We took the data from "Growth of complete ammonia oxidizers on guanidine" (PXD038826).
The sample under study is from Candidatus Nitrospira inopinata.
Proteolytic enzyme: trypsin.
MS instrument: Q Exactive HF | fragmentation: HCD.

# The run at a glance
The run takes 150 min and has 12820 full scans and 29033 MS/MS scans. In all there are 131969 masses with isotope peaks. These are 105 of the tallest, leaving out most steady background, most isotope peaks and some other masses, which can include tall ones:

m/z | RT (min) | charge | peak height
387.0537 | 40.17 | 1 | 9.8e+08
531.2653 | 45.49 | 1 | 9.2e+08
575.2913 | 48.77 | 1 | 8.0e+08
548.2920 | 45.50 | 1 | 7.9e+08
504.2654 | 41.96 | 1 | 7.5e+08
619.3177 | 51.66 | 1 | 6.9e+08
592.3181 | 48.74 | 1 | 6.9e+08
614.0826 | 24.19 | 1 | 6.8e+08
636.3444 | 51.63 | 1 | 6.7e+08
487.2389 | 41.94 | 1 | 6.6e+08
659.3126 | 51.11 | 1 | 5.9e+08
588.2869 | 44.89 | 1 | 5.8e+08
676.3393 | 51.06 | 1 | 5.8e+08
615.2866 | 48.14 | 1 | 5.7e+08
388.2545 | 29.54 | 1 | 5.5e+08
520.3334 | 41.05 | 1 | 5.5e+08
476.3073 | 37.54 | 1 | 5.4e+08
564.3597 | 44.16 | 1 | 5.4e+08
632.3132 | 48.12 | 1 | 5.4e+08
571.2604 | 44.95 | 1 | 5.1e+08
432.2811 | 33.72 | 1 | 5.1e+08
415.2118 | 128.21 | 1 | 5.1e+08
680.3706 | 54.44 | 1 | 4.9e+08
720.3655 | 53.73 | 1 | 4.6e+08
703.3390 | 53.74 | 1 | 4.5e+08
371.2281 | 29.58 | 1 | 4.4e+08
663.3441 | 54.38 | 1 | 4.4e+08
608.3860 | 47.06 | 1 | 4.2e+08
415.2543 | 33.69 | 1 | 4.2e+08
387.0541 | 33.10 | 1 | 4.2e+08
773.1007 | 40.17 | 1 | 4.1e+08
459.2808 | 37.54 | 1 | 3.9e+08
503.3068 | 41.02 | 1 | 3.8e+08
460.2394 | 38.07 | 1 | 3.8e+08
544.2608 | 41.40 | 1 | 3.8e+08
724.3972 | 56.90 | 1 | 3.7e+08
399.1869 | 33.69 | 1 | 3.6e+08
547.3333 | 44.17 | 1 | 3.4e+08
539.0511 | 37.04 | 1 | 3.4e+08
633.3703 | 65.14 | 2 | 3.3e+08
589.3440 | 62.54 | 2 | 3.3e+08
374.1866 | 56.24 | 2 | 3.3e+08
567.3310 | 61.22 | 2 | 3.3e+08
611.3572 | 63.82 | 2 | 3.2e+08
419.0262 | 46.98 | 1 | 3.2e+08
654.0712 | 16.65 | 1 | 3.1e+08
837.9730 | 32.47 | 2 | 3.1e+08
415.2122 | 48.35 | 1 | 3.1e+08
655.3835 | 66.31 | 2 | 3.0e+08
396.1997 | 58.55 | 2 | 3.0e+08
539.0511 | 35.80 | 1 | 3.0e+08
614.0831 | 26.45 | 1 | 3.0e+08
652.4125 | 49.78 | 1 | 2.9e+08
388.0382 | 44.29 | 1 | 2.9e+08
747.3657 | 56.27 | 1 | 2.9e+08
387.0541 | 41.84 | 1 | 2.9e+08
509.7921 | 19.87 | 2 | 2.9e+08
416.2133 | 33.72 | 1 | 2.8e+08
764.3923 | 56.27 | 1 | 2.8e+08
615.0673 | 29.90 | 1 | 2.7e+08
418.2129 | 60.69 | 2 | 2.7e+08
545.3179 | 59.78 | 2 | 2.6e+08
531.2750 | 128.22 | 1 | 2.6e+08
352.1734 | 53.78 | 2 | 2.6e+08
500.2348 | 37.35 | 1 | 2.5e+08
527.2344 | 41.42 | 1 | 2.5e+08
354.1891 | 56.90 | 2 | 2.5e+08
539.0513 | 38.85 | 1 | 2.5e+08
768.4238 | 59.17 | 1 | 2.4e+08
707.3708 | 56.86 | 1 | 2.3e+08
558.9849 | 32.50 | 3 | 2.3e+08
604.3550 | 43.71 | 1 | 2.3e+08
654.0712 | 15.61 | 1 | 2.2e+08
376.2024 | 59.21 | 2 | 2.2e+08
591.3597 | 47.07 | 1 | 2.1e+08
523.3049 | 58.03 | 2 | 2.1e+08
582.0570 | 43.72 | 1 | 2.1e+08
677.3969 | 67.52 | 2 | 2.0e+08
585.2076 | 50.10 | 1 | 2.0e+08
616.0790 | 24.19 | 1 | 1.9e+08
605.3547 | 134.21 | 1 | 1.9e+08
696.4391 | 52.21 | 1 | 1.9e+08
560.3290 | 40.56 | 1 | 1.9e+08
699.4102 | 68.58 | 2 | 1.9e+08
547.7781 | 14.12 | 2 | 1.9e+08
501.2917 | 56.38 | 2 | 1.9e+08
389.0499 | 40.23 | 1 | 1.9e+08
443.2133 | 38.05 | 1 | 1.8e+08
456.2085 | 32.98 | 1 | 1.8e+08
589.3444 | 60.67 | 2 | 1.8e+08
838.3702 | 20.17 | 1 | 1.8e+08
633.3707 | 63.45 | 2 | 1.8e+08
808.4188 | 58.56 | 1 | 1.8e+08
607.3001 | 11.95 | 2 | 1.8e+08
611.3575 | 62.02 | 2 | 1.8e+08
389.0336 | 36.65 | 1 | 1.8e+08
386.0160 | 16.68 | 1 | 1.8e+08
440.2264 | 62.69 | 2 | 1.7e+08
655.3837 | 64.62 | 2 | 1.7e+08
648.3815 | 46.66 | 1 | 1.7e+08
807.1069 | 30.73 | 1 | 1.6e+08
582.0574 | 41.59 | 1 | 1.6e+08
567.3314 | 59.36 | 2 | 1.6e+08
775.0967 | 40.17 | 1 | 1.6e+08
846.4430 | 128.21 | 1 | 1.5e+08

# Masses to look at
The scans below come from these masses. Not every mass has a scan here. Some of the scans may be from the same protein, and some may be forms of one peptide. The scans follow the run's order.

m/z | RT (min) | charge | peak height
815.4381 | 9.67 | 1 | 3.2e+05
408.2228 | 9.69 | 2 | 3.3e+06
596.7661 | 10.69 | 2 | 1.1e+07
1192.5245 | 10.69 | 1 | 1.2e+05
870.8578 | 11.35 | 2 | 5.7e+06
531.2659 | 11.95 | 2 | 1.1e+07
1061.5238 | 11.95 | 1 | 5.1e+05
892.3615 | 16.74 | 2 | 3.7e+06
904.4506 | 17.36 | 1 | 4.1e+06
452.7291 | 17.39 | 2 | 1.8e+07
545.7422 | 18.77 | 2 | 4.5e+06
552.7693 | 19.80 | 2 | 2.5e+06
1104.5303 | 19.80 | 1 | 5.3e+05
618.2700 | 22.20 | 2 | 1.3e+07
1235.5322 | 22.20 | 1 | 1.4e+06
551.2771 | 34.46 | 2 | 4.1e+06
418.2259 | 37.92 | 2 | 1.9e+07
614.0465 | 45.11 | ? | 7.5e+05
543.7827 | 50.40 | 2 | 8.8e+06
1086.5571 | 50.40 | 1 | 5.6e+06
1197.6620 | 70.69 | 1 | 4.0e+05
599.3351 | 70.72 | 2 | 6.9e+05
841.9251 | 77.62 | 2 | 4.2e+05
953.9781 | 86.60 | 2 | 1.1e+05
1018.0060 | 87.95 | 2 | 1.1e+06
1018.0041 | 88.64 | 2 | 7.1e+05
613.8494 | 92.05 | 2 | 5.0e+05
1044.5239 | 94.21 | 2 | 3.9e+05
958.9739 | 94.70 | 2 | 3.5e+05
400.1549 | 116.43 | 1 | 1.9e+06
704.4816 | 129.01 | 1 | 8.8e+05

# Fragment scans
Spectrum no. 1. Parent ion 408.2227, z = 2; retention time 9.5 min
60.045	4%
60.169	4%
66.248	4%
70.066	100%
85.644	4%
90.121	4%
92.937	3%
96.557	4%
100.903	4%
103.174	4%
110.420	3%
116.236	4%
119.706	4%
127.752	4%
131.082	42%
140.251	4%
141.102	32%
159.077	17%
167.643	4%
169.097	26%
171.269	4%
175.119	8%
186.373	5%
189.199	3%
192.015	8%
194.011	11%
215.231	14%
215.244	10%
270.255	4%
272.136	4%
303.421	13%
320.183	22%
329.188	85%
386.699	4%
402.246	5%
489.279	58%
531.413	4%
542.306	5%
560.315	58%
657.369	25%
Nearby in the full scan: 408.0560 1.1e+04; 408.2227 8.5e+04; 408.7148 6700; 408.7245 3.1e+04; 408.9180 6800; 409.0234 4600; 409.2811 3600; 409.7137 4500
Candidates: {"SAPASINR": "98%"}
From: Methylamine utilization protein MauG (ccpA, A0A0S4KVN1, Candidatus Nitrospira)
Ions assigned:
60.045	4% a1
60.169	4% none
66.248	4% none
70.066	100% imm(P)
85.644	4% none
90.121	4% none
92.937	3% none
96.557	4% none
100.903	4% none
103.174	4% none
110.420	3% none
116.236	4% none
119.706	4% none
127.752	4% none
131.082	42% a2
140.251	4% none
141.102	32% internal AP-28
159.077	17% b2
167.643	4% none
169.097	26% internal AP
171.269	4% none
175.119	8% y1
186.373	5% none
189.199	3% none
192.015	8% none
194.011	11% none
215.231	14% none
215.244	10% none
270.255	4% none
272.136	4% y2-17
303.421	13% none
320.183	22% y6-18^2+
329.188	85% y6^2+
386.699	4% none
402.246	5% y3
489.279	58% y4
531.413	4% none
542.306	5% y5-18
560.315	58% y5
657.369	25% y6

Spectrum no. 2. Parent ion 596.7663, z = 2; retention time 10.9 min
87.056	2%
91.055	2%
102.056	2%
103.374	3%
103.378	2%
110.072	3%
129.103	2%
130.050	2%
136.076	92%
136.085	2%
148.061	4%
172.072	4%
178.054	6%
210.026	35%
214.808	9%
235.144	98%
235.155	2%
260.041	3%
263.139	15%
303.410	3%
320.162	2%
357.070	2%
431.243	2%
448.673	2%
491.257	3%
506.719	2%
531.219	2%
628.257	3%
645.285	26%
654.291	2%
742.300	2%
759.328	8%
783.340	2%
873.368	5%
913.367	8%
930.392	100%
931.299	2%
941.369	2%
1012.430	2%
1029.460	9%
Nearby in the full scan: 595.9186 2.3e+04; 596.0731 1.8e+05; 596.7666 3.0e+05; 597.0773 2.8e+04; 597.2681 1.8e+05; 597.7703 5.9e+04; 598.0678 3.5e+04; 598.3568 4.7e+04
Candidates: {"YVGNNPRDEE": "99%"}
From: Uncharacterized protein (NITINOP_1656, A0A0S4KQJ4, Candidatus Nitrospira)
Ions assigned:
87.056	2% imm(N)
91.055	2% none
102.056	2% imm(E)
103.374	3% none
103.378	2% none
110.072	3% none
129.103	2% none
130.050	2% y1-18
136.076	92% imm(Y)
136.085	2% none
148.061	4% y1
172.072	4% internal GN
178.054	6% none
210.026	35% none
214.808	9% none
235.144	98% a2
235.155	2% none
260.041	3% none
263.139	15% b2
303.410	3% none
320.162	2% b3
357.070	2% none
431.243	2% none
448.673	2% none
491.257	3% none
506.719	2% y9-17^2+
531.219	2% b5-17
628.257	3% y5-17
645.285	26% y5
654.291	2% none
742.300	2% y6-17
759.328	8% y6
783.340	2% none
873.368	5% y7
913.367	8% y8-17
930.392	100% y8
931.299	2% none
941.369	2% none
1012.430	2% y9-17
1029.460	9% y9

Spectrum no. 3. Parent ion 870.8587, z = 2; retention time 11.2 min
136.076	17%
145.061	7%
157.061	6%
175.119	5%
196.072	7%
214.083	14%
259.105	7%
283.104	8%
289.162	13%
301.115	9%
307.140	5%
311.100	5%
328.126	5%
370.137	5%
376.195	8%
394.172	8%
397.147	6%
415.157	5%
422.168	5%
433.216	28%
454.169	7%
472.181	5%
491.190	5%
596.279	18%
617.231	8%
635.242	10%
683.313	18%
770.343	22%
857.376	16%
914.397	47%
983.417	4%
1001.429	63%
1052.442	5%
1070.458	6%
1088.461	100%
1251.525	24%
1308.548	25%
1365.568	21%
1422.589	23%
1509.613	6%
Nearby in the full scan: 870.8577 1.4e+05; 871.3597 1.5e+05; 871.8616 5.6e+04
Candidates: {"GSSSGGGYSSGSSSYGSGGR": "99%"}
From: Keratin, type II cytoskeletal 2 epidermal (KRT2, P35908, Homo sapiens) (or a close relative), a common contaminant
Ions assigned:
136.076	17% imm(Y)
145.061	7% b2
157.061	6% none
175.119	5% y1
196.072	7% none
214.083	14% b3-18
259.105	7% internal SGGG
283.104	8% none
289.162	13% y3
301.115	9% b4-18
307.140	5% none
311.100	5% none
328.126	5% none
370.137	5% none
376.195	8% y4
394.172	8% none
397.147	6% none
415.157	5% b6-18
422.168	5% none
433.216	28% y5
454.169	7% none
472.181	5% b7-18
491.190	5% none
596.279	18% y6
617.231	8% none
635.242	10% b8-18
683.313	18% y7
770.343	22% y8
857.376	16% y9
914.397	47% y10
983.417	4% y11-18
1001.429	63% y11
1052.442	5% none
1070.458	6% y12-18
1088.461	100% y12
1251.525	24% y13
1308.548	25% y14
1365.568	21% y15
1422.589	23% y16
1509.613	6% y17

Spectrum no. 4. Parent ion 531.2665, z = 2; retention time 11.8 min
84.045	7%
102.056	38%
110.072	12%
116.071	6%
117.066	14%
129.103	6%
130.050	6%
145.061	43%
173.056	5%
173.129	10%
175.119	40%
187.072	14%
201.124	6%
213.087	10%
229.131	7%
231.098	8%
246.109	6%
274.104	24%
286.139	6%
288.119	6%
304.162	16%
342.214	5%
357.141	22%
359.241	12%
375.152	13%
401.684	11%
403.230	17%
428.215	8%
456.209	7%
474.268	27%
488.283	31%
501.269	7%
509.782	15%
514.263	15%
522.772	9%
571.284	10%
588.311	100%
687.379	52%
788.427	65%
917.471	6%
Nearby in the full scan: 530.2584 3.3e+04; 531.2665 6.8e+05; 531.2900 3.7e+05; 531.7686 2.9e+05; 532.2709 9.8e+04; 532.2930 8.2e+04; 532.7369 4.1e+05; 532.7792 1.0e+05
Candidates: {"SGETVNAVER": "99%"}
From: 3-oxoacyl-[acyl-carrier-protein] reductase (fabG, A0A0S4KU73, Candidatus Nitrospira)
Ions assigned:
84.045	7% imm(E-18)
102.056	38% imm(E)
110.072	12% none
116.071	6% none
117.066	14% a2
129.103	6% none
130.050	6% none
145.061	43% b2
173.056	5% none
173.129	10% internal TV-28
175.119	40% y1
187.072	14% internal GE
201.124	6% internal TV
213.087	10% internal ET-18
229.131	7% none
231.098	8% internal ET
246.109	6% a3
274.104	24% b3
286.139	6% none
288.119	6% internal GET
304.162	16% y2
342.214	5% none
357.141	22% b4-18
359.241	12% none
375.152	13% b4
401.684	11% none
403.230	17% y3
428.215	8% none
456.209	7% b5-18
474.268	27% y4
488.283	31% none
501.269	7% none
509.782	15% none
514.263	15% none
522.772	9% none
571.284	10% y5-17
588.311	100% y5
687.379	52% y6
788.427	65% y7
917.471	6% y8

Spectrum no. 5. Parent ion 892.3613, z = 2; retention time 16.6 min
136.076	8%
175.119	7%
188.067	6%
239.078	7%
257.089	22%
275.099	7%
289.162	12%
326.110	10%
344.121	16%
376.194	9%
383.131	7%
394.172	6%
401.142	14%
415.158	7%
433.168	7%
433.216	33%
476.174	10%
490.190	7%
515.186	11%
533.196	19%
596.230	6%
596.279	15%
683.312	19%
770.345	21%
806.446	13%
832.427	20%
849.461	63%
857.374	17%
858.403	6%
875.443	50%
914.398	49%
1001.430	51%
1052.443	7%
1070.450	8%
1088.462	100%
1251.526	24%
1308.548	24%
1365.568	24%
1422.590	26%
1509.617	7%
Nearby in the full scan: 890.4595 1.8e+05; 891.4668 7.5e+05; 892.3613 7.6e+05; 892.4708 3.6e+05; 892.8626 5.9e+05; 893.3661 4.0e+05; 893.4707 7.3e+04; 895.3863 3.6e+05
Against scan 3, the neutral mass is about 43.01 Da heavier. Shared peaks include that scan's y10, y11, y12, y13, y14, y15, y16 and y17. Moved by the same mass: that scan's b2 to 188.07.
Candidates: {"(+43.01)-GSSSGGGYSSGSSSYGSGGR": "80%"}
From: Keratin, type II cytoskeletal 2 epidermal (KRT2, P35908, Homo sapiens) (or a close relative), a common contaminant, if the peptide is right
Ions assigned:
136.076	8% imm(Y)
175.119	7% y1
188.067	6% b2
239.078	7% none
257.089	22% b3-18
275.099	7% b3
289.162	12% y3
326.110	10% none
344.121	16% b4-18
376.194	9% y4
383.131	7% none
394.172	6% none
401.142	14% b5-18
415.158	7% none
433.168	7% none
433.216	33% y5
476.174	10% b6
490.190	7% none
515.186	11% b7-18
533.196	19% b7
596.230	6% none
596.279	15% y6
683.312	19% y7
770.345	21% y8
806.446	13% none
832.427	20% none
849.461	63% none
857.374	17% y9
858.403	6% none
875.443	50% none
914.398	49% y10
1001.430	51% y11
1052.443	7% none
1070.450	8% y12-18
1088.462	100% y12
1251.526	24% y13
1308.548	24% y14
1365.568	24% y15
1422.590	26% y16
1509.617	7% y17

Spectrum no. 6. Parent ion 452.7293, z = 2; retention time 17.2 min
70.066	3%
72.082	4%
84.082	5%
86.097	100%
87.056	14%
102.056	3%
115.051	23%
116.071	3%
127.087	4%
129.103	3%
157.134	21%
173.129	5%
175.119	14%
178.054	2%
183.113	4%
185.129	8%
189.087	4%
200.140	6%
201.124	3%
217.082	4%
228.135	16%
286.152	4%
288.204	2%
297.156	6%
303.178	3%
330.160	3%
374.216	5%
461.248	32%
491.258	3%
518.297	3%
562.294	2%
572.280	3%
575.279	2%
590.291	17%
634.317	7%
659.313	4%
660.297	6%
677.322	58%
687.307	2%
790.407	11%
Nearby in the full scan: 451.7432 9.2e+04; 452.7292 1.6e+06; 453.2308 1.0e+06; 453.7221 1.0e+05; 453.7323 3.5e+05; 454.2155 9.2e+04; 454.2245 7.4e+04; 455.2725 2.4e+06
Candidates: {"(+43.01)-ALSESAQR": "85%"}
From: Methylamine utilization protein MauG (ccpA, A0A0S4KVN1, Candidatus Nitrospira)
Ions assigned:
70.066	3% none
72.082	4% none
84.082	5% none
86.097	100% imm(L/I)
87.056	14% a1
102.056	3% imm(E)
115.051	23% b1
116.071	3% none
127.087	4% none
129.103	3% none
157.134	21% none
173.129	5% internal LS-28
175.119	14% y1
178.054	2% none
183.113	4% internal LS-18
185.129	8% none
189.087	4% internal SE-28
200.140	6% a2
201.124	3% internal LS
217.082	4% internal SE
228.135	16% b2
286.152	4% y2-17
288.204	2% none
297.156	6% b3-18
303.178	3% y2
330.160	3% y6-18^2+
374.216	5% y3
461.248	32% y4
491.258	3% none
518.297	3% none
562.294	2% none
572.280	3% y5-18
575.279	2% none
590.291	17% y5
634.317	7% none
659.313	4% y6-18
660.297	6% y6-17
677.322	58% y6
687.307	2% none
790.407	11% y7

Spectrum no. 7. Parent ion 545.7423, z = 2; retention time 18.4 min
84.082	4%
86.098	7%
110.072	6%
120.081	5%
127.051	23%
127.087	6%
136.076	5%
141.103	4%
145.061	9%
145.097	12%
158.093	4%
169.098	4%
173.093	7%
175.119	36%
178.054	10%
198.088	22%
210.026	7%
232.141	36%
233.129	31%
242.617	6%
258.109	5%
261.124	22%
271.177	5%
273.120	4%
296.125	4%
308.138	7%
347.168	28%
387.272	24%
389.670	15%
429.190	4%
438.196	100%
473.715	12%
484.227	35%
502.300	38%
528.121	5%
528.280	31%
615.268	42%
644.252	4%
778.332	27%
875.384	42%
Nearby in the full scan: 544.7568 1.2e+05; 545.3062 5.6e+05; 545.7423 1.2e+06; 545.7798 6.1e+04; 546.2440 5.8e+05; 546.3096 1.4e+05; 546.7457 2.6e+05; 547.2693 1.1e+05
Candidates: {"(+43.01)-TAPYMHDGR": "90%"}
From: Methylamine utilization protein MauG (ccpA, A0A0S4KVN1, Candidatus Nitrospira)
Ions assigned:
84.082	4% none
86.098	7% none
110.072	6% imm(H)
120.081	5% none
127.051	23% none
127.087	6% none
136.076	5% imm(Y)
141.103	4% internal AP-28
145.061	9% b1
145.097	12% none
158.093	4% y1-17
169.098	4% internal AP
173.093	7% none
175.119	36% y1
178.054	10% none
198.088	22% b2-18
210.026	7% none
232.141	36% y2
233.129	31% internal PY-28
242.617	6% y4^2+
258.109	5% none
261.124	22% internal PY
271.177	5% none
273.120	4% none
296.125	4% none
308.138	7% y5^2+
347.168	28% y3
387.272	24% none
389.670	15% y6^2+
429.190	4% y7-18^2+
438.196	100% y7^2+
473.715	12% y8^2+
484.227	35% y4
502.300	38% none
528.121	5% none
528.280	31% none
615.268	42% y5
644.252	4% internal PYMHD
778.332	27% y6
875.384	42% y7

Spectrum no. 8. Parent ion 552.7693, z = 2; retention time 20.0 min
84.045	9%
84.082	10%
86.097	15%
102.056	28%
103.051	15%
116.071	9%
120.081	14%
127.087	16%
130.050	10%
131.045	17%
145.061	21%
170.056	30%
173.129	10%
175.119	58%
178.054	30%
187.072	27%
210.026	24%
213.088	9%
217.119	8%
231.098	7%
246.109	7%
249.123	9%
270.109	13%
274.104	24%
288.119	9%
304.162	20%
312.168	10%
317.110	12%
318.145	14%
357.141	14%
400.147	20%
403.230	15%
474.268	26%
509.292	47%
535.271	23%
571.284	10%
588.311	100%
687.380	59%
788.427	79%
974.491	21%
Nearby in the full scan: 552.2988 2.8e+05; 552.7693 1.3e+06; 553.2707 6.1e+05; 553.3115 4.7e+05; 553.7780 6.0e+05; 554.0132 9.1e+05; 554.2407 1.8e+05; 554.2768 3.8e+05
Compared with scan 4, the neutral mass is about 43.01 Da heavier. The peaks in common include scan 4's y1, y2, y3, y4, y5, y6 and y7. Shifted by that mass: scan 4's b3 to 317.11.
Candidates: {"(+43.01)-SGETVNAVER": "90%"}
From: 3-oxoacyl-[acyl-carrier-protein] reductase (fabG, A0A0S4KU73, Candidatus Nitrospira)
Ions assigned:
84.045	9% imm(E-18)
84.082	10% none
86.097	15% none
102.056	28% imm(E)
103.051	15% a1
116.071	9% none
120.081	14% none
127.087	16% none
130.050	10% none
131.045	17% b1
145.061	21% none
170.056	30% b2-18
173.129	10% none
175.119	58% y1
178.054	30% none
187.072	27% internal GE
210.026	24% none
213.088	9% internal ET-18
217.119	8% none
231.098	7% internal ET
246.109	7% none
249.123	9% none
270.109	13% internal GET-18
274.104	24% none
288.119	9% internal GET
304.162	20% y2
312.168	10% none
317.110	12% b3
318.145	14% none
357.141	14% none
400.147	20% b4-18
403.230	15% y3
474.268	26% y4
509.292	47% none
535.271	23% none
571.284	10% y5-17
588.311	100% y5
687.380	59% y6
788.427	79% y7
974.491	21% y9

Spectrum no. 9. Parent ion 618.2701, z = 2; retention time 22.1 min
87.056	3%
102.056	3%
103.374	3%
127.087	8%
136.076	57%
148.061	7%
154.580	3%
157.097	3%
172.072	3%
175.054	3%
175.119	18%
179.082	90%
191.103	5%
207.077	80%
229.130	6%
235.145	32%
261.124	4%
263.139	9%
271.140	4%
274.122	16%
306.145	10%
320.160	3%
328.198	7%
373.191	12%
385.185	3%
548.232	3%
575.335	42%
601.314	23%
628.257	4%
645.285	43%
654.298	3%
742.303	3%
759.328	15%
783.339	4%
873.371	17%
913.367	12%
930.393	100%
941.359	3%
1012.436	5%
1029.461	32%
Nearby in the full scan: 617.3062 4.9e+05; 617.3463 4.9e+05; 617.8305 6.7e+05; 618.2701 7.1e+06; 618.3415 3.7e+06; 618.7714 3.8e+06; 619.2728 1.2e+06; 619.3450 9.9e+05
Relative to scan 2, the neutral mass is about 43.01 Da heavier. Shared peaks include that scan's y1, y5, y6, y7, y8 and y9. Moved by the same mass: scan 2's b2 to 306.15.
Candidates: {"(+43.01)-YVGNNPRDEE": "90%"}
From: Uncharacterized protein (NITINOP_1656, A0A0S4KQJ4, Candidatus Nitrospira)
Ions assigned:
87.056	3% imm(N)
102.056	3% imm(E)
103.374	3% none
127.087	8% none
136.076	57% imm(Y)
148.061	7% y1
154.580	3% none
157.097	3% internal VG
172.072	3% internal GN
175.054	3% none
175.119	18% none
179.082	90% a1
191.103	5% none
207.077	80% b1
229.130	6% none
235.145	32% none
261.124	4% none
263.139	9% none
271.140	4% internal VGN
274.122	16% none
306.145	10% b2
320.160	3% none
328.198	7% none
373.191	12% none
385.185	3% internal VGNN
548.232	3% y4
575.335	42% none
601.314	23% none
628.257	4% y5-17
645.285	43% y5
654.298	3% none
742.303	3% y6-17
759.328	15% y6
783.339	4% none
873.371	17% y7
913.367	12% y8-17
930.393	100% y8
941.359	3% none
1012.436	5% y9-17
1029.461	32% y9

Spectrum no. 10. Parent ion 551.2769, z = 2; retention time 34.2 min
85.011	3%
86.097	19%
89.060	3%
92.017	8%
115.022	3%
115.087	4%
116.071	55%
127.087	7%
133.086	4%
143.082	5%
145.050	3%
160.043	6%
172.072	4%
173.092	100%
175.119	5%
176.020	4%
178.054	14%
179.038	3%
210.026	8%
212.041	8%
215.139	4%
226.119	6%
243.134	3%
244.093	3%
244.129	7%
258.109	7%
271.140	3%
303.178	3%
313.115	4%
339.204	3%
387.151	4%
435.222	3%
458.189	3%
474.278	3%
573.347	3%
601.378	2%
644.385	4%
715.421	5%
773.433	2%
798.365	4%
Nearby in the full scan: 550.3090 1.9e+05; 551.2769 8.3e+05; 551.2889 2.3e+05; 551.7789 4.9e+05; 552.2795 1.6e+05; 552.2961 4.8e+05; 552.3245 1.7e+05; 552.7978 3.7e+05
Candidates: {"AATLEDQSIGP": "55%"}
From: Methylamine utilization protein MauG (ccpA, A0A0S4KVN1, Candidatus Nitrospira), if the peptide is right
Ions assigned:
85.011	3% none
86.097	19% imm(L/I)
89.060	3% none
92.017	8% none
115.022	3% none
115.087	4% a2
116.071	55% y1
127.087	7% none
133.086	4% none
143.082	5% b2
145.050	3% none
160.043	6% none
172.072	4% none
173.092	100% y2
175.119	5% none
176.020	4% none
178.054	14% none
179.038	3% none
210.026	8% none
212.041	8% none
215.139	4% internal TL
226.119	6% b3-18
243.134	3% internal LE
244.093	3% internal DQ
244.129	7% b3
258.109	7% none
271.140	3% none
303.178	3% none
313.115	4% none
339.204	3% b4-18
387.151	4% none
435.222	3% none
458.189	3% none
474.278	3% none
573.347	3% none
601.378	2% none
644.385	4% none
715.421	5% none
773.433	2% none
798.365	4% b8-18

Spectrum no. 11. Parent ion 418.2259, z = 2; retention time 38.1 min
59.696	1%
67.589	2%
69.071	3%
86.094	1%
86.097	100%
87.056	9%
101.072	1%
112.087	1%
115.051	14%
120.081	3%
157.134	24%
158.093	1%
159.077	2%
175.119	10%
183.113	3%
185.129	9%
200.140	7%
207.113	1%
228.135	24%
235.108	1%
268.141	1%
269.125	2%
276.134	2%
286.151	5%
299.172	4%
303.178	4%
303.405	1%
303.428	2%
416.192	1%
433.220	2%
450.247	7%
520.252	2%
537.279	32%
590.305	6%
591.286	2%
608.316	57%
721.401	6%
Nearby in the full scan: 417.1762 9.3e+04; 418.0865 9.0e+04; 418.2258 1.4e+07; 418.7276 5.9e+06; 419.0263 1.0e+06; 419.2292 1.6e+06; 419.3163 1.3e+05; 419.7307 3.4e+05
Candidates: {"(+43.01)-AIASFQR": "85%"}
From: Methylamine utilization protein MauG (ccpA, A0A0S4KVN1, Candidatus Nitrospira)
Ions assigned:
59.696	1% none
67.589	2% none
69.071	3% none
86.094	1% none
86.097	100% imm(L/I)
87.056	9% a1
101.072	1% imm(Q)
112.087	1% imm(R-17)
115.051	14% b1
120.081	3% imm(F)
157.134	24% internal IA-28
158.093	1% y1-17
159.077	2% internal AS
175.119	10% y1
183.113	3% none
185.129	9% internal IA
200.140	7% a2
207.113	1% internal SF-28
228.135	24% b2
235.108	1% internal SF
268.141	1% none
269.125	2% none
276.134	2% internal FQ
286.151	5% y2-17
299.172	4% b3
303.178	4% y2
303.405	1% none
303.428	2% none
416.192	1% none
433.220	2% y3-17
450.247	7% y3
520.252	2% y4-17
537.279	32% y4
590.305	6% y5-18
591.286	2% y5-17
608.316	57% y5
721.401	6% y6

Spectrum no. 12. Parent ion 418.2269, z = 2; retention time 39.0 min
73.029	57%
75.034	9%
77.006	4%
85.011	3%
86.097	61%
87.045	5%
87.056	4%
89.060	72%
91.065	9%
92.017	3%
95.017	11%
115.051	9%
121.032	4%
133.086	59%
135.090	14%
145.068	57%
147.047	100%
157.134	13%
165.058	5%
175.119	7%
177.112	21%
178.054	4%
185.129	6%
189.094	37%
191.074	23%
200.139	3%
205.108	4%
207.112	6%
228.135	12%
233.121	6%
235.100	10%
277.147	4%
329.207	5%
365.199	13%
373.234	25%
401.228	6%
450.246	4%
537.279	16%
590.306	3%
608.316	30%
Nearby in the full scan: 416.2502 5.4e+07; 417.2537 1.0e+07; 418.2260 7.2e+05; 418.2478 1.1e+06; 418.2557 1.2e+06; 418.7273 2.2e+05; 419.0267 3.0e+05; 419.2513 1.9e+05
Same precursor as scan 11. Recurring here: that scan's b1, b2, y1, y3, y4 and y5.
Candidates: {"(+43.01)-AIASFQR": "70%"}
From: Methylamine utilization protein MauG (ccpA, A0A0S4KVN1, Candidatus Nitrospira), if the peptide is right
Ions assigned:
73.029	57% none
75.034	9% none
77.006	4% none
85.011	3% none
86.097	61% imm(L/I)
87.045	5% none
87.056	4% a1
89.060	72% none
91.065	9% none
92.017	3% none
95.017	11% none
115.051	9% b1
121.032	4% none
133.086	59% none
135.090	14% none
145.068	57% none
147.047	100% none
157.134	13% none
165.058	5% none
175.119	7% y1
177.112	21% none
178.054	4% none
185.129	6% none
189.094	37% none
191.074	23% none
200.139	3% a2
205.108	4% none
207.112	6% none
228.135	12% b2
233.121	6% none
235.100	10% none
277.147	4% none
329.207	5% none
365.199	13% none
373.234	25% none
401.228	6% none
450.246	4% y3
537.279	16% y4
590.306	3% y5-18
608.316	30% y5

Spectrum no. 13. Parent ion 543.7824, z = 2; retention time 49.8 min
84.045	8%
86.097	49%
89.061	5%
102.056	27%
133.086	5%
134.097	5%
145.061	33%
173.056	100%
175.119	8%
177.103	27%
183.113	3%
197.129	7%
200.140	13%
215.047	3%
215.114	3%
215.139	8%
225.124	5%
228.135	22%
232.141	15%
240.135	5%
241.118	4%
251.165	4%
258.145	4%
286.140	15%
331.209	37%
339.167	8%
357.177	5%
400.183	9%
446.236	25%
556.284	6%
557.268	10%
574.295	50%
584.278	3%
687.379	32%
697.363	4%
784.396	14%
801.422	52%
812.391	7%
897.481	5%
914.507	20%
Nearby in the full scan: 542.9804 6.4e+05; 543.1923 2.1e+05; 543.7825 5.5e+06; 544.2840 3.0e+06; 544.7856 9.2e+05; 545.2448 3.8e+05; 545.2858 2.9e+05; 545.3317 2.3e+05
Candidates: {"(+43.01)-EINIQDVGR": "90%"}
From: Methylamine utilization protein MauG (ccpA, A0A0S4KVN1, Candidatus Nitrospira)
Ions assigned:
84.045	8% imm(E-18)
86.097	49% imm(L/I)
89.061	5% none
102.056	27% imm(E)
133.086	5% none
134.097	5% none
145.061	33% a1
173.056	100% b1
175.119	8% y1
177.103	27% none
183.113	3% none
197.129	7% none
200.140	13% internal IN-28
215.047	3% none
215.114	3% y2-17
215.139	8% none
225.124	5% none
228.135	22% internal IN
232.141	15% y2
240.135	5% none
241.118	4% none
251.165	4% none
258.145	4% a2
286.140	15% b2
331.209	37% y3
339.167	8% none
357.177	5% internal IQD
400.183	9% b3
446.236	25% y4
556.284	6% y5-18
557.268	10% y5-17
574.295	50% y5
584.278	3% none
687.379	32% y6
697.363	4% none
784.396	14% y7-17
801.422	52% y7
812.391	7% none
897.481	5% y8-17
914.507	20% y8

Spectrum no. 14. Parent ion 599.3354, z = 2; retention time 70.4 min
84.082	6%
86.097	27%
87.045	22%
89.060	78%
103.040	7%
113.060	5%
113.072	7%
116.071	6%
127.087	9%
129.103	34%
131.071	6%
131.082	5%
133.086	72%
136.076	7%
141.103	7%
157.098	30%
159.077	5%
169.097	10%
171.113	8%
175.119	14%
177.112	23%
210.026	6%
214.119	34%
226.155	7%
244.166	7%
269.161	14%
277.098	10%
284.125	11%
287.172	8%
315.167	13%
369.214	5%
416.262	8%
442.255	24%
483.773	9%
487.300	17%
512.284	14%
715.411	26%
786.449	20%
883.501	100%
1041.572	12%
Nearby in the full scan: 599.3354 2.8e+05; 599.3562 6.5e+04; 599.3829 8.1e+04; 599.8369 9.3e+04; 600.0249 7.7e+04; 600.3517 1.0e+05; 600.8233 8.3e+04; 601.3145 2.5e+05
Candidates: {"(+43.01)-LGTPADIAAAVR": "85%"}
From: 3-oxoacyl-[acyl-carrier-protein] reductase (fabG, A0A0S4KU73, Candidatus Nitrospira)
Ions assigned:
84.082	6% none
86.097	27% imm(L/I)
87.045	22% none
89.060	78% none
103.040	7% none
113.060	5% none
113.072	7% none
116.071	6% none
127.087	9% none
129.103	34% a1
131.071	6% none
131.082	5% internal GT-28
133.086	72% none
136.076	7% none
141.103	7% internal PA-28
157.098	30% b1
159.077	5% internal GT
169.097	10% internal PA
171.113	8% internal AV
175.119	14% y1
177.112	23% none
210.026	6% none
214.119	34% b2
226.155	7% none
244.166	7% none
269.161	14% none
277.098	10% none
284.125	11% internal PAD
287.172	8% a3
315.167	13% b3
369.214	5% none
416.262	8% y4
442.255	24% y9^2+
483.773	9% y10-18^2+
487.300	17% y5
512.284	14% y11-18^2+
715.411	26% y7
786.449	20% y8
883.501	100% y9
1041.572	12% y11

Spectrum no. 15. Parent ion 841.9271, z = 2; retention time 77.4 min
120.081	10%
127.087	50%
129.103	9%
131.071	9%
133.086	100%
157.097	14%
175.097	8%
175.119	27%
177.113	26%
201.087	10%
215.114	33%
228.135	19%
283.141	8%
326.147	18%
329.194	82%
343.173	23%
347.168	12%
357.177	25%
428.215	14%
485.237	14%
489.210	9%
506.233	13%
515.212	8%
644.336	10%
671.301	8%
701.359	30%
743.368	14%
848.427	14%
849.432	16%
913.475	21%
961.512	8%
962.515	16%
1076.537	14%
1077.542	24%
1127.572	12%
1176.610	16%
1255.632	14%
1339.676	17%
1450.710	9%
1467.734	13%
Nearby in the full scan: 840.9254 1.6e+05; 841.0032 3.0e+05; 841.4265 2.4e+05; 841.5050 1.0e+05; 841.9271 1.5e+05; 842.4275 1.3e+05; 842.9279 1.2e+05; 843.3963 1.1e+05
Candidates: {"(+43.01)-LAEAGADVAVADLDPGR": "90%"}
From: 3-oxoacyl-[acyl-carrier-protein] reductase (fabG, A0A0S4KU73, Candidatus Nitrospira)
Ions assigned:
120.081	10% none
127.087	50% none
129.103	9% a1
131.071	9% none
133.086	100% none
157.097	14% b1
175.097	8% none
175.119	27% y1
177.113	26% none
201.087	10% none
215.114	33% y2-17
228.135	19% b2
283.141	8% none
326.147	18% none
329.194	82% y3
343.173	23% none
347.168	12% none
357.177	25% b3
428.215	14% b4
485.237	14% b5
489.210	9% none
506.233	13% none
515.212	8% none
644.336	10% none
671.301	8% b7
701.359	30% none
743.368	14% y7
848.427	14% none
849.432	16% none
913.475	21% y9
961.512	8% none
962.515	16% none
1076.537	14% none
1077.542	24% none
1127.572	12% y11
1176.610	16% none
1255.632	14% y13
1339.676	17% none
1450.710	9% none
1467.734	13% none

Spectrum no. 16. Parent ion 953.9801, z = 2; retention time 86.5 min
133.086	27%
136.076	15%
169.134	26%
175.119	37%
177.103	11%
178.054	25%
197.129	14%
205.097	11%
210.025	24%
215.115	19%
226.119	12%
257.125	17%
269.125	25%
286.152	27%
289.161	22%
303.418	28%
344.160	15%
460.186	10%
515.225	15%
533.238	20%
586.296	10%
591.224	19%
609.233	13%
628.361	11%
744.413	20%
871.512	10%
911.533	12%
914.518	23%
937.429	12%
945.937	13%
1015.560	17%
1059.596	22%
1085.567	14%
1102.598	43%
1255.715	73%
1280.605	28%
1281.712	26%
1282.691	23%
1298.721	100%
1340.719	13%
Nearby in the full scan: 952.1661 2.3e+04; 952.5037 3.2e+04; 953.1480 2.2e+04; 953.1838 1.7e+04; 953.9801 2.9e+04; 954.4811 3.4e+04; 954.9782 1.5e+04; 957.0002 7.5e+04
Candidates: {"GFTDGMPVSTGINGLK(+43.01)GGR": "40%"}
From: Methylamine utilization protein MauG (ccpA, A0A0S4KVN1, Candidatus Nitrospira), if the peptide is right
Ions assigned:
133.086	27% none
136.076	15% none
169.134	26% internal PV-28
175.119	37% y1
177.103	11% a2
178.054	25% none
197.129	14% internal PV
205.097	11% b2
210.025	24% none
215.115	19% y2-17
226.119	12% none
257.125	17% none
269.125	25% none
286.152	27% internal K(+43.01)GG
289.161	22% y3
303.418	28% none
344.160	15% none
460.186	10% b5-18
515.225	15% none
533.238	20% none
586.296	10% none
591.224	19% b6-18
609.233	13% b6
628.361	11% none
744.413	20% y7
871.512	10% none
911.533	12% none
914.518	23% y9
937.429	12% none
945.937	13% none
1015.560	17% y10
1059.596	22% none
1085.567	14% y11-17
1102.598	43% y11
1255.715	73% none
1280.605	28% none
1281.712	26% none
1282.691	23% none
1298.721	100% y13
1340.719	13% none

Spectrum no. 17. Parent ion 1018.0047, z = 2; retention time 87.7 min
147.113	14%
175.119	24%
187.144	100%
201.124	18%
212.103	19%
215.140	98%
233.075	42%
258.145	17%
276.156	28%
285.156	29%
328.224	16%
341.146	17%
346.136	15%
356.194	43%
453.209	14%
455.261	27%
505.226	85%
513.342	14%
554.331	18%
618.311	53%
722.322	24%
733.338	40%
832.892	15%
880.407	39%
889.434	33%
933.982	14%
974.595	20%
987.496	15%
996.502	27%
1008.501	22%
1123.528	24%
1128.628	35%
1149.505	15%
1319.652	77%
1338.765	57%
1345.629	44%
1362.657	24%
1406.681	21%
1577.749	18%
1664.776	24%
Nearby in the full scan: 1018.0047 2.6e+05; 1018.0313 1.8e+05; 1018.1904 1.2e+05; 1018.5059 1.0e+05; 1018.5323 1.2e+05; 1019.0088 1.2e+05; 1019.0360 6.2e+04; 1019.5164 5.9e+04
Candidates: unknown

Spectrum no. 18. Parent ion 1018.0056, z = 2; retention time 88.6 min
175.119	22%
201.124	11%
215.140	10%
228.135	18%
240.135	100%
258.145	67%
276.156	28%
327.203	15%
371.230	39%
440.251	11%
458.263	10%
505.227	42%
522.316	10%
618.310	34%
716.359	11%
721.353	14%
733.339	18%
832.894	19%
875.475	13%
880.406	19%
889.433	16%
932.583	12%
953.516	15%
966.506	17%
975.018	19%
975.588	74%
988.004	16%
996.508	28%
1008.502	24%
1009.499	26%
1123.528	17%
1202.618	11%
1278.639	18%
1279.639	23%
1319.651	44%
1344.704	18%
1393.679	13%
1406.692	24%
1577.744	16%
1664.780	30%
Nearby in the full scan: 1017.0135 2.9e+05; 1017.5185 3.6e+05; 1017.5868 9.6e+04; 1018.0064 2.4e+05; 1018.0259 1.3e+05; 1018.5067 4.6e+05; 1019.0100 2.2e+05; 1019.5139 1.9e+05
Candidates: {"(+43.01)-TILSGNSPVDKFDIGGDEK": "90%"}
From: Methylamine utilization protein MauG (ccpA, A0A0S4KVN1, Candidatus Nitrospira)
Ions assigned:
175.119	22% none
201.124	11% internal LS
215.140	10% none
228.135	18% internal IGG
240.135	100% b2-18
258.145	67% b2
276.156	28% y2
327.203	15% none
371.230	39% b3
440.251	11% b4-18
458.263	10% b4
505.227	42% y5
522.316	10% none
618.310	34% y6
716.359	11% b7
721.353	14% none
733.339	18% y7
832.894	19% y16^2+
875.475	13% none
880.406	19% y8
889.433	16% y17^2+
932.583	12% none
953.516	15% none
966.506	17% none
975.018	19% none
975.588	74% none
988.004	16% none
996.508	28% none
1008.502	24% y9
1009.499	26% precursor-17^2+
1123.528	17% y10
1202.618	11% none
1278.639	18% none
1279.639	23% none
1319.651	44% y12
1344.704	18% none
1393.679	13% none
1406.692	24% y13
1577.744	16% y15
1664.780	30% y16

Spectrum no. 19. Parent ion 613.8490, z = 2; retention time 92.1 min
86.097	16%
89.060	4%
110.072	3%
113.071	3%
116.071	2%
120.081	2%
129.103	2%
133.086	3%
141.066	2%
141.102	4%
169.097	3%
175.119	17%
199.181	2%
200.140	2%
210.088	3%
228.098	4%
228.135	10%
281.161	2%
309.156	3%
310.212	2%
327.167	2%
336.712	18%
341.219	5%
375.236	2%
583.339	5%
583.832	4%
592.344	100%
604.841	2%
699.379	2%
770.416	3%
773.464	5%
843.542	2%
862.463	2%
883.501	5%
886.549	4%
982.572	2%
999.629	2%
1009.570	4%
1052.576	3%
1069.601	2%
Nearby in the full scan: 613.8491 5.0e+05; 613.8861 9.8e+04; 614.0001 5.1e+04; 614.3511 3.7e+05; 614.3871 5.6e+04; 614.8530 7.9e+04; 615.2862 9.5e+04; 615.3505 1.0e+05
Candidates: {"(+43.01)-PSVLDRVLER": "85%"}
From: Uncharacterized protein (NITINOP_1656, A0A0S4KQJ4, Candidatus Nitrospira)
Ions assigned:
86.097	16% imm(L/I)
89.060	4% none
110.072	3% none
113.071	3% a1
116.071	2% none
120.081	2% none
129.103	2% none
133.086	3% none
141.066	2% b1
141.102	4% none
169.097	3% none
175.119	17% y1
199.181	2% none
200.140	2% none
210.088	3% b2-18
228.098	4% b2
228.135	10% none
281.161	2% none
309.156	3% b3-18
310.212	2% none
327.167	2% b3
336.712	18% y5^2+
341.219	5% none
375.236	2% none
583.339	5% none
583.832	4% none
592.344	100% none
604.841	2% precursor-18^2+
699.379	2% none
770.416	3% y6-17
773.464	5% none
843.542	2% none
862.463	2% none
883.501	5% y7-17
886.549	4% none
982.572	2% y8-17
999.629	2% none
1009.570	4% none
1052.576	3% b9
1069.601	2% y9-17

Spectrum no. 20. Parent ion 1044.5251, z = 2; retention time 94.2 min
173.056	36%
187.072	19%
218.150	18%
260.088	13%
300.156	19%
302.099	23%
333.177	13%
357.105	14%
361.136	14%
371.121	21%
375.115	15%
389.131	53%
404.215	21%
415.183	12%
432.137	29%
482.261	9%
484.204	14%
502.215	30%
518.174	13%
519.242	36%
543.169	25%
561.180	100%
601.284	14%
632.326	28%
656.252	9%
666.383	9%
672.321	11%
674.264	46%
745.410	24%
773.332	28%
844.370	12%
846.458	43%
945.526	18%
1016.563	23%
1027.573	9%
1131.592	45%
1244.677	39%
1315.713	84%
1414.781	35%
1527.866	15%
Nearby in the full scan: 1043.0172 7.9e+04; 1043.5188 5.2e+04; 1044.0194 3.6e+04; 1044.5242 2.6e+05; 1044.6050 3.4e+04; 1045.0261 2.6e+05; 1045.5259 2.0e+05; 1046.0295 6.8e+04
Candidates: {"(+43.01)-ESDGELVALDAVTLLDADAK": "90%"}
From: ATP-citrate lyase, beta subunit (aclB, A0A0S4KS93, Candidatus Nitrospira)
Ions assigned:
173.056	36% b1
187.072	19% internal GE
218.150	18% y2
260.088	13% b2
300.156	19% internal GEL
302.099	23% internal DGE
333.177	13% y3
357.105	14% b3-18
361.136	14% none
371.121	21% none
375.115	15% b3
389.131	53% internal SDGE
404.215	21% y4
415.183	12% internal DGEL
432.137	29% b4
482.261	9% none
484.204	14% none
502.215	30% y5-17
518.174	13% none
519.242	36% y5
543.169	25% b5-18
561.180	100% b5
601.284	14% none
632.326	28% y6
656.252	9% b6-18
666.383	9% none
672.321	11% none
674.264	46% b6
745.410	24% y7
773.332	28% b7
844.370	12% b8
846.458	43% y8
945.526	18% y9
1016.563	23% y10
1027.573	9% none
1131.592	45% y11
1244.677	39% y12
1315.713	84% y13
1414.781	35% y14
1527.866	15% y15

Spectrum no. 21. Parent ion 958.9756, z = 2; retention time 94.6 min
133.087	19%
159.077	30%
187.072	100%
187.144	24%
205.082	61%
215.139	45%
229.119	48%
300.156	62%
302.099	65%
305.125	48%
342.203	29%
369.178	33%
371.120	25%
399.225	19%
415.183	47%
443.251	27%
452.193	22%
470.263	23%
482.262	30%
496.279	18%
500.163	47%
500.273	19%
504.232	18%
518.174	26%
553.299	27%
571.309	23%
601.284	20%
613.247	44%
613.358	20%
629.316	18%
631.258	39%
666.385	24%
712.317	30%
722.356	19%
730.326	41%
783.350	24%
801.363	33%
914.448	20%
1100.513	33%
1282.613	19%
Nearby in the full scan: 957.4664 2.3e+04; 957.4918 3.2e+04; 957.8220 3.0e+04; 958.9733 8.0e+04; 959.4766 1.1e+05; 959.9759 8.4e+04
Candidates: {"ESDGELVALDAVTLLDADA": "90%"}
From: ATP-citrate lyase, beta subunit (aclB, A0A0S4KS93, Candidatus Nitrospira)
Ions assigned:
133.087	19% none
159.077	30% none
187.072	100% y2-18
187.144	24% internal TL-28
205.082	61% y2
215.139	45% internal TL
229.119	48% internal LD
300.156	62% internal GEL
302.099	65% internal DGE
305.125	48% none
342.203	29% internal ELV
369.178	33% none
371.120	25% b4-18
399.225	19% internal GELV
415.183	47% internal DGEL
443.251	27% internal TLLD
452.193	22% none
470.263	23% none
482.262	30% none
496.279	18% none
500.163	47% b5-18
500.273	19% none
504.232	18% y5
518.174	26% b5
553.299	27% none
571.309	23% none
601.284	20% none
613.247	44% b6-18
613.358	20% none
629.316	18% none
631.258	39% b6
666.385	24% none
712.317	30% b7-18
722.356	19% none
730.326	41% b7
783.350	24% b8-18
801.363	33% b8
914.448	20% b9
1100.513	33% b11
1282.613	19% b13-18

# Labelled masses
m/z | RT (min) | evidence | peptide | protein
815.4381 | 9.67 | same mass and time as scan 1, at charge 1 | SAPASINR | ccpA
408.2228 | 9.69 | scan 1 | SAPASINR | ccpA
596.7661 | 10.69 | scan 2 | YVGNNPRDEE | Uncharacterized protein (A0A0S4KQJ4)
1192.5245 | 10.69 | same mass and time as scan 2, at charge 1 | YVGNNPRDEE | Uncharacterized protein (A0A0S4KQJ4)
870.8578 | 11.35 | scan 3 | GSSSGGGYSSGSSSYGSGGR | KRT2 of Homo sapiens (or a close relative), a contaminant
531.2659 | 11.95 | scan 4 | SGETVNAVER | fabG
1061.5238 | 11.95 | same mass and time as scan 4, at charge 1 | SGETVNAVER | fabG
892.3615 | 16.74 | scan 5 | (+43.01)-GSSSGGGYSSGSSSYGSGGR (uncertain) | KRT2 of Homo sapiens (or a close relative), a contaminant, if the peptide is right
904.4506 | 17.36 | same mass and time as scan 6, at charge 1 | (+43.01)-ALSESAQR | ccpA
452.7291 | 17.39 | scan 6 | (+43.01)-ALSESAQR | ccpA
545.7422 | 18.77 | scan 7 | (+43.01)-TAPYMHDGR | ccpA
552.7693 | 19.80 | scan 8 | (+43.01)-SGETVNAVER | fabG
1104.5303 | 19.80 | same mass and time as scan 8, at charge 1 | (+43.01)-SGETVNAVER | fabG
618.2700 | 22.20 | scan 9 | (+43.01)-YVGNNPRDEE | Uncharacterized protein (A0A0S4KQJ4)
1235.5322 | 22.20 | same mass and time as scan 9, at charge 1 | (+43.01)-YVGNNPRDEE | Uncharacterized protein (A0A0S4KQJ4)
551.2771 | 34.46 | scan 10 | AATLEDQSIGP (uncertain) | ccpA, if the peptide is right
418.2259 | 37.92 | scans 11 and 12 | (+43.01)-AIASFQR | ccpA
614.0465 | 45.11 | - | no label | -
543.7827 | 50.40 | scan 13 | (+43.01)-EINIQDVGR | ccpA
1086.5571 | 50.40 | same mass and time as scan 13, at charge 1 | (+43.01)-EINIQDVGR | ccpA
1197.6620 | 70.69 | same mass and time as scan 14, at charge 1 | (+43.01)-LGTPADIAAAVR | fabG
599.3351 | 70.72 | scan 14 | (+43.01)-LGTPADIAAAVR | fabG
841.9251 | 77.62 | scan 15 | (+43.01)-LAEAGADVAVADLDPGR | fabG
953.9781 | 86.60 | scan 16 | GFTDGMPVSTGINGLK(+43.01)GGR (only a guess) | ccpA, if the peptide is right
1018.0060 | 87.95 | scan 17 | no label | -
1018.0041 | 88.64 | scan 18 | (+43.01)-TILSGNSPVDKFDIGGDEK | ccpA
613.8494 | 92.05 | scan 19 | (+43.01)-PSVLDRVLER | Uncharacterized protein (A0A0S4KQJ4)
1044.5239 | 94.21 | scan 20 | (+43.01)-ESDGELVALDAVTLLDADAK | aclB
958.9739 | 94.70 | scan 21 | ESDGELVALDAVTLLDADA | aclB
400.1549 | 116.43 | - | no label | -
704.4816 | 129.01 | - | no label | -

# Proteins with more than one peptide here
- Scans 1, 6, 7, 11, 13 and 18: 6 peptides of Methylamine utilization protein MauG (ccpA, A0A0S4KVN1, Candidatus Nitrospira). These scans cover residues 140-147, 205-247 and 312-320 of its 381 residues. Scans 10, 12 and 16 may belong here too.
- Scans 2, 9 and 19: 2 peptides of Uncharacterized protein (NITINOP_1656, A0A0S4KQJ4, Candidatus Nitrospira). These scans cover residues 2-11 and 52-61 of its 61 residues.
- Scans 4, 8, 14 and 15: 3 peptides of 3-oxoacyl-[acyl-carrier-protein] reductase (fabG, A0A0S4KU73, Candidatus Nitrospira). These scans cover residues 27-53 and 214-225 of its 249 residues.
- Scans 20 and 21: 2 peptides of ATP-citrate lyase, beta subunit (aclB, A0A0S4KS93, Candidatus Nitrospira). These scans cover residues 196-215 of its 399 residues.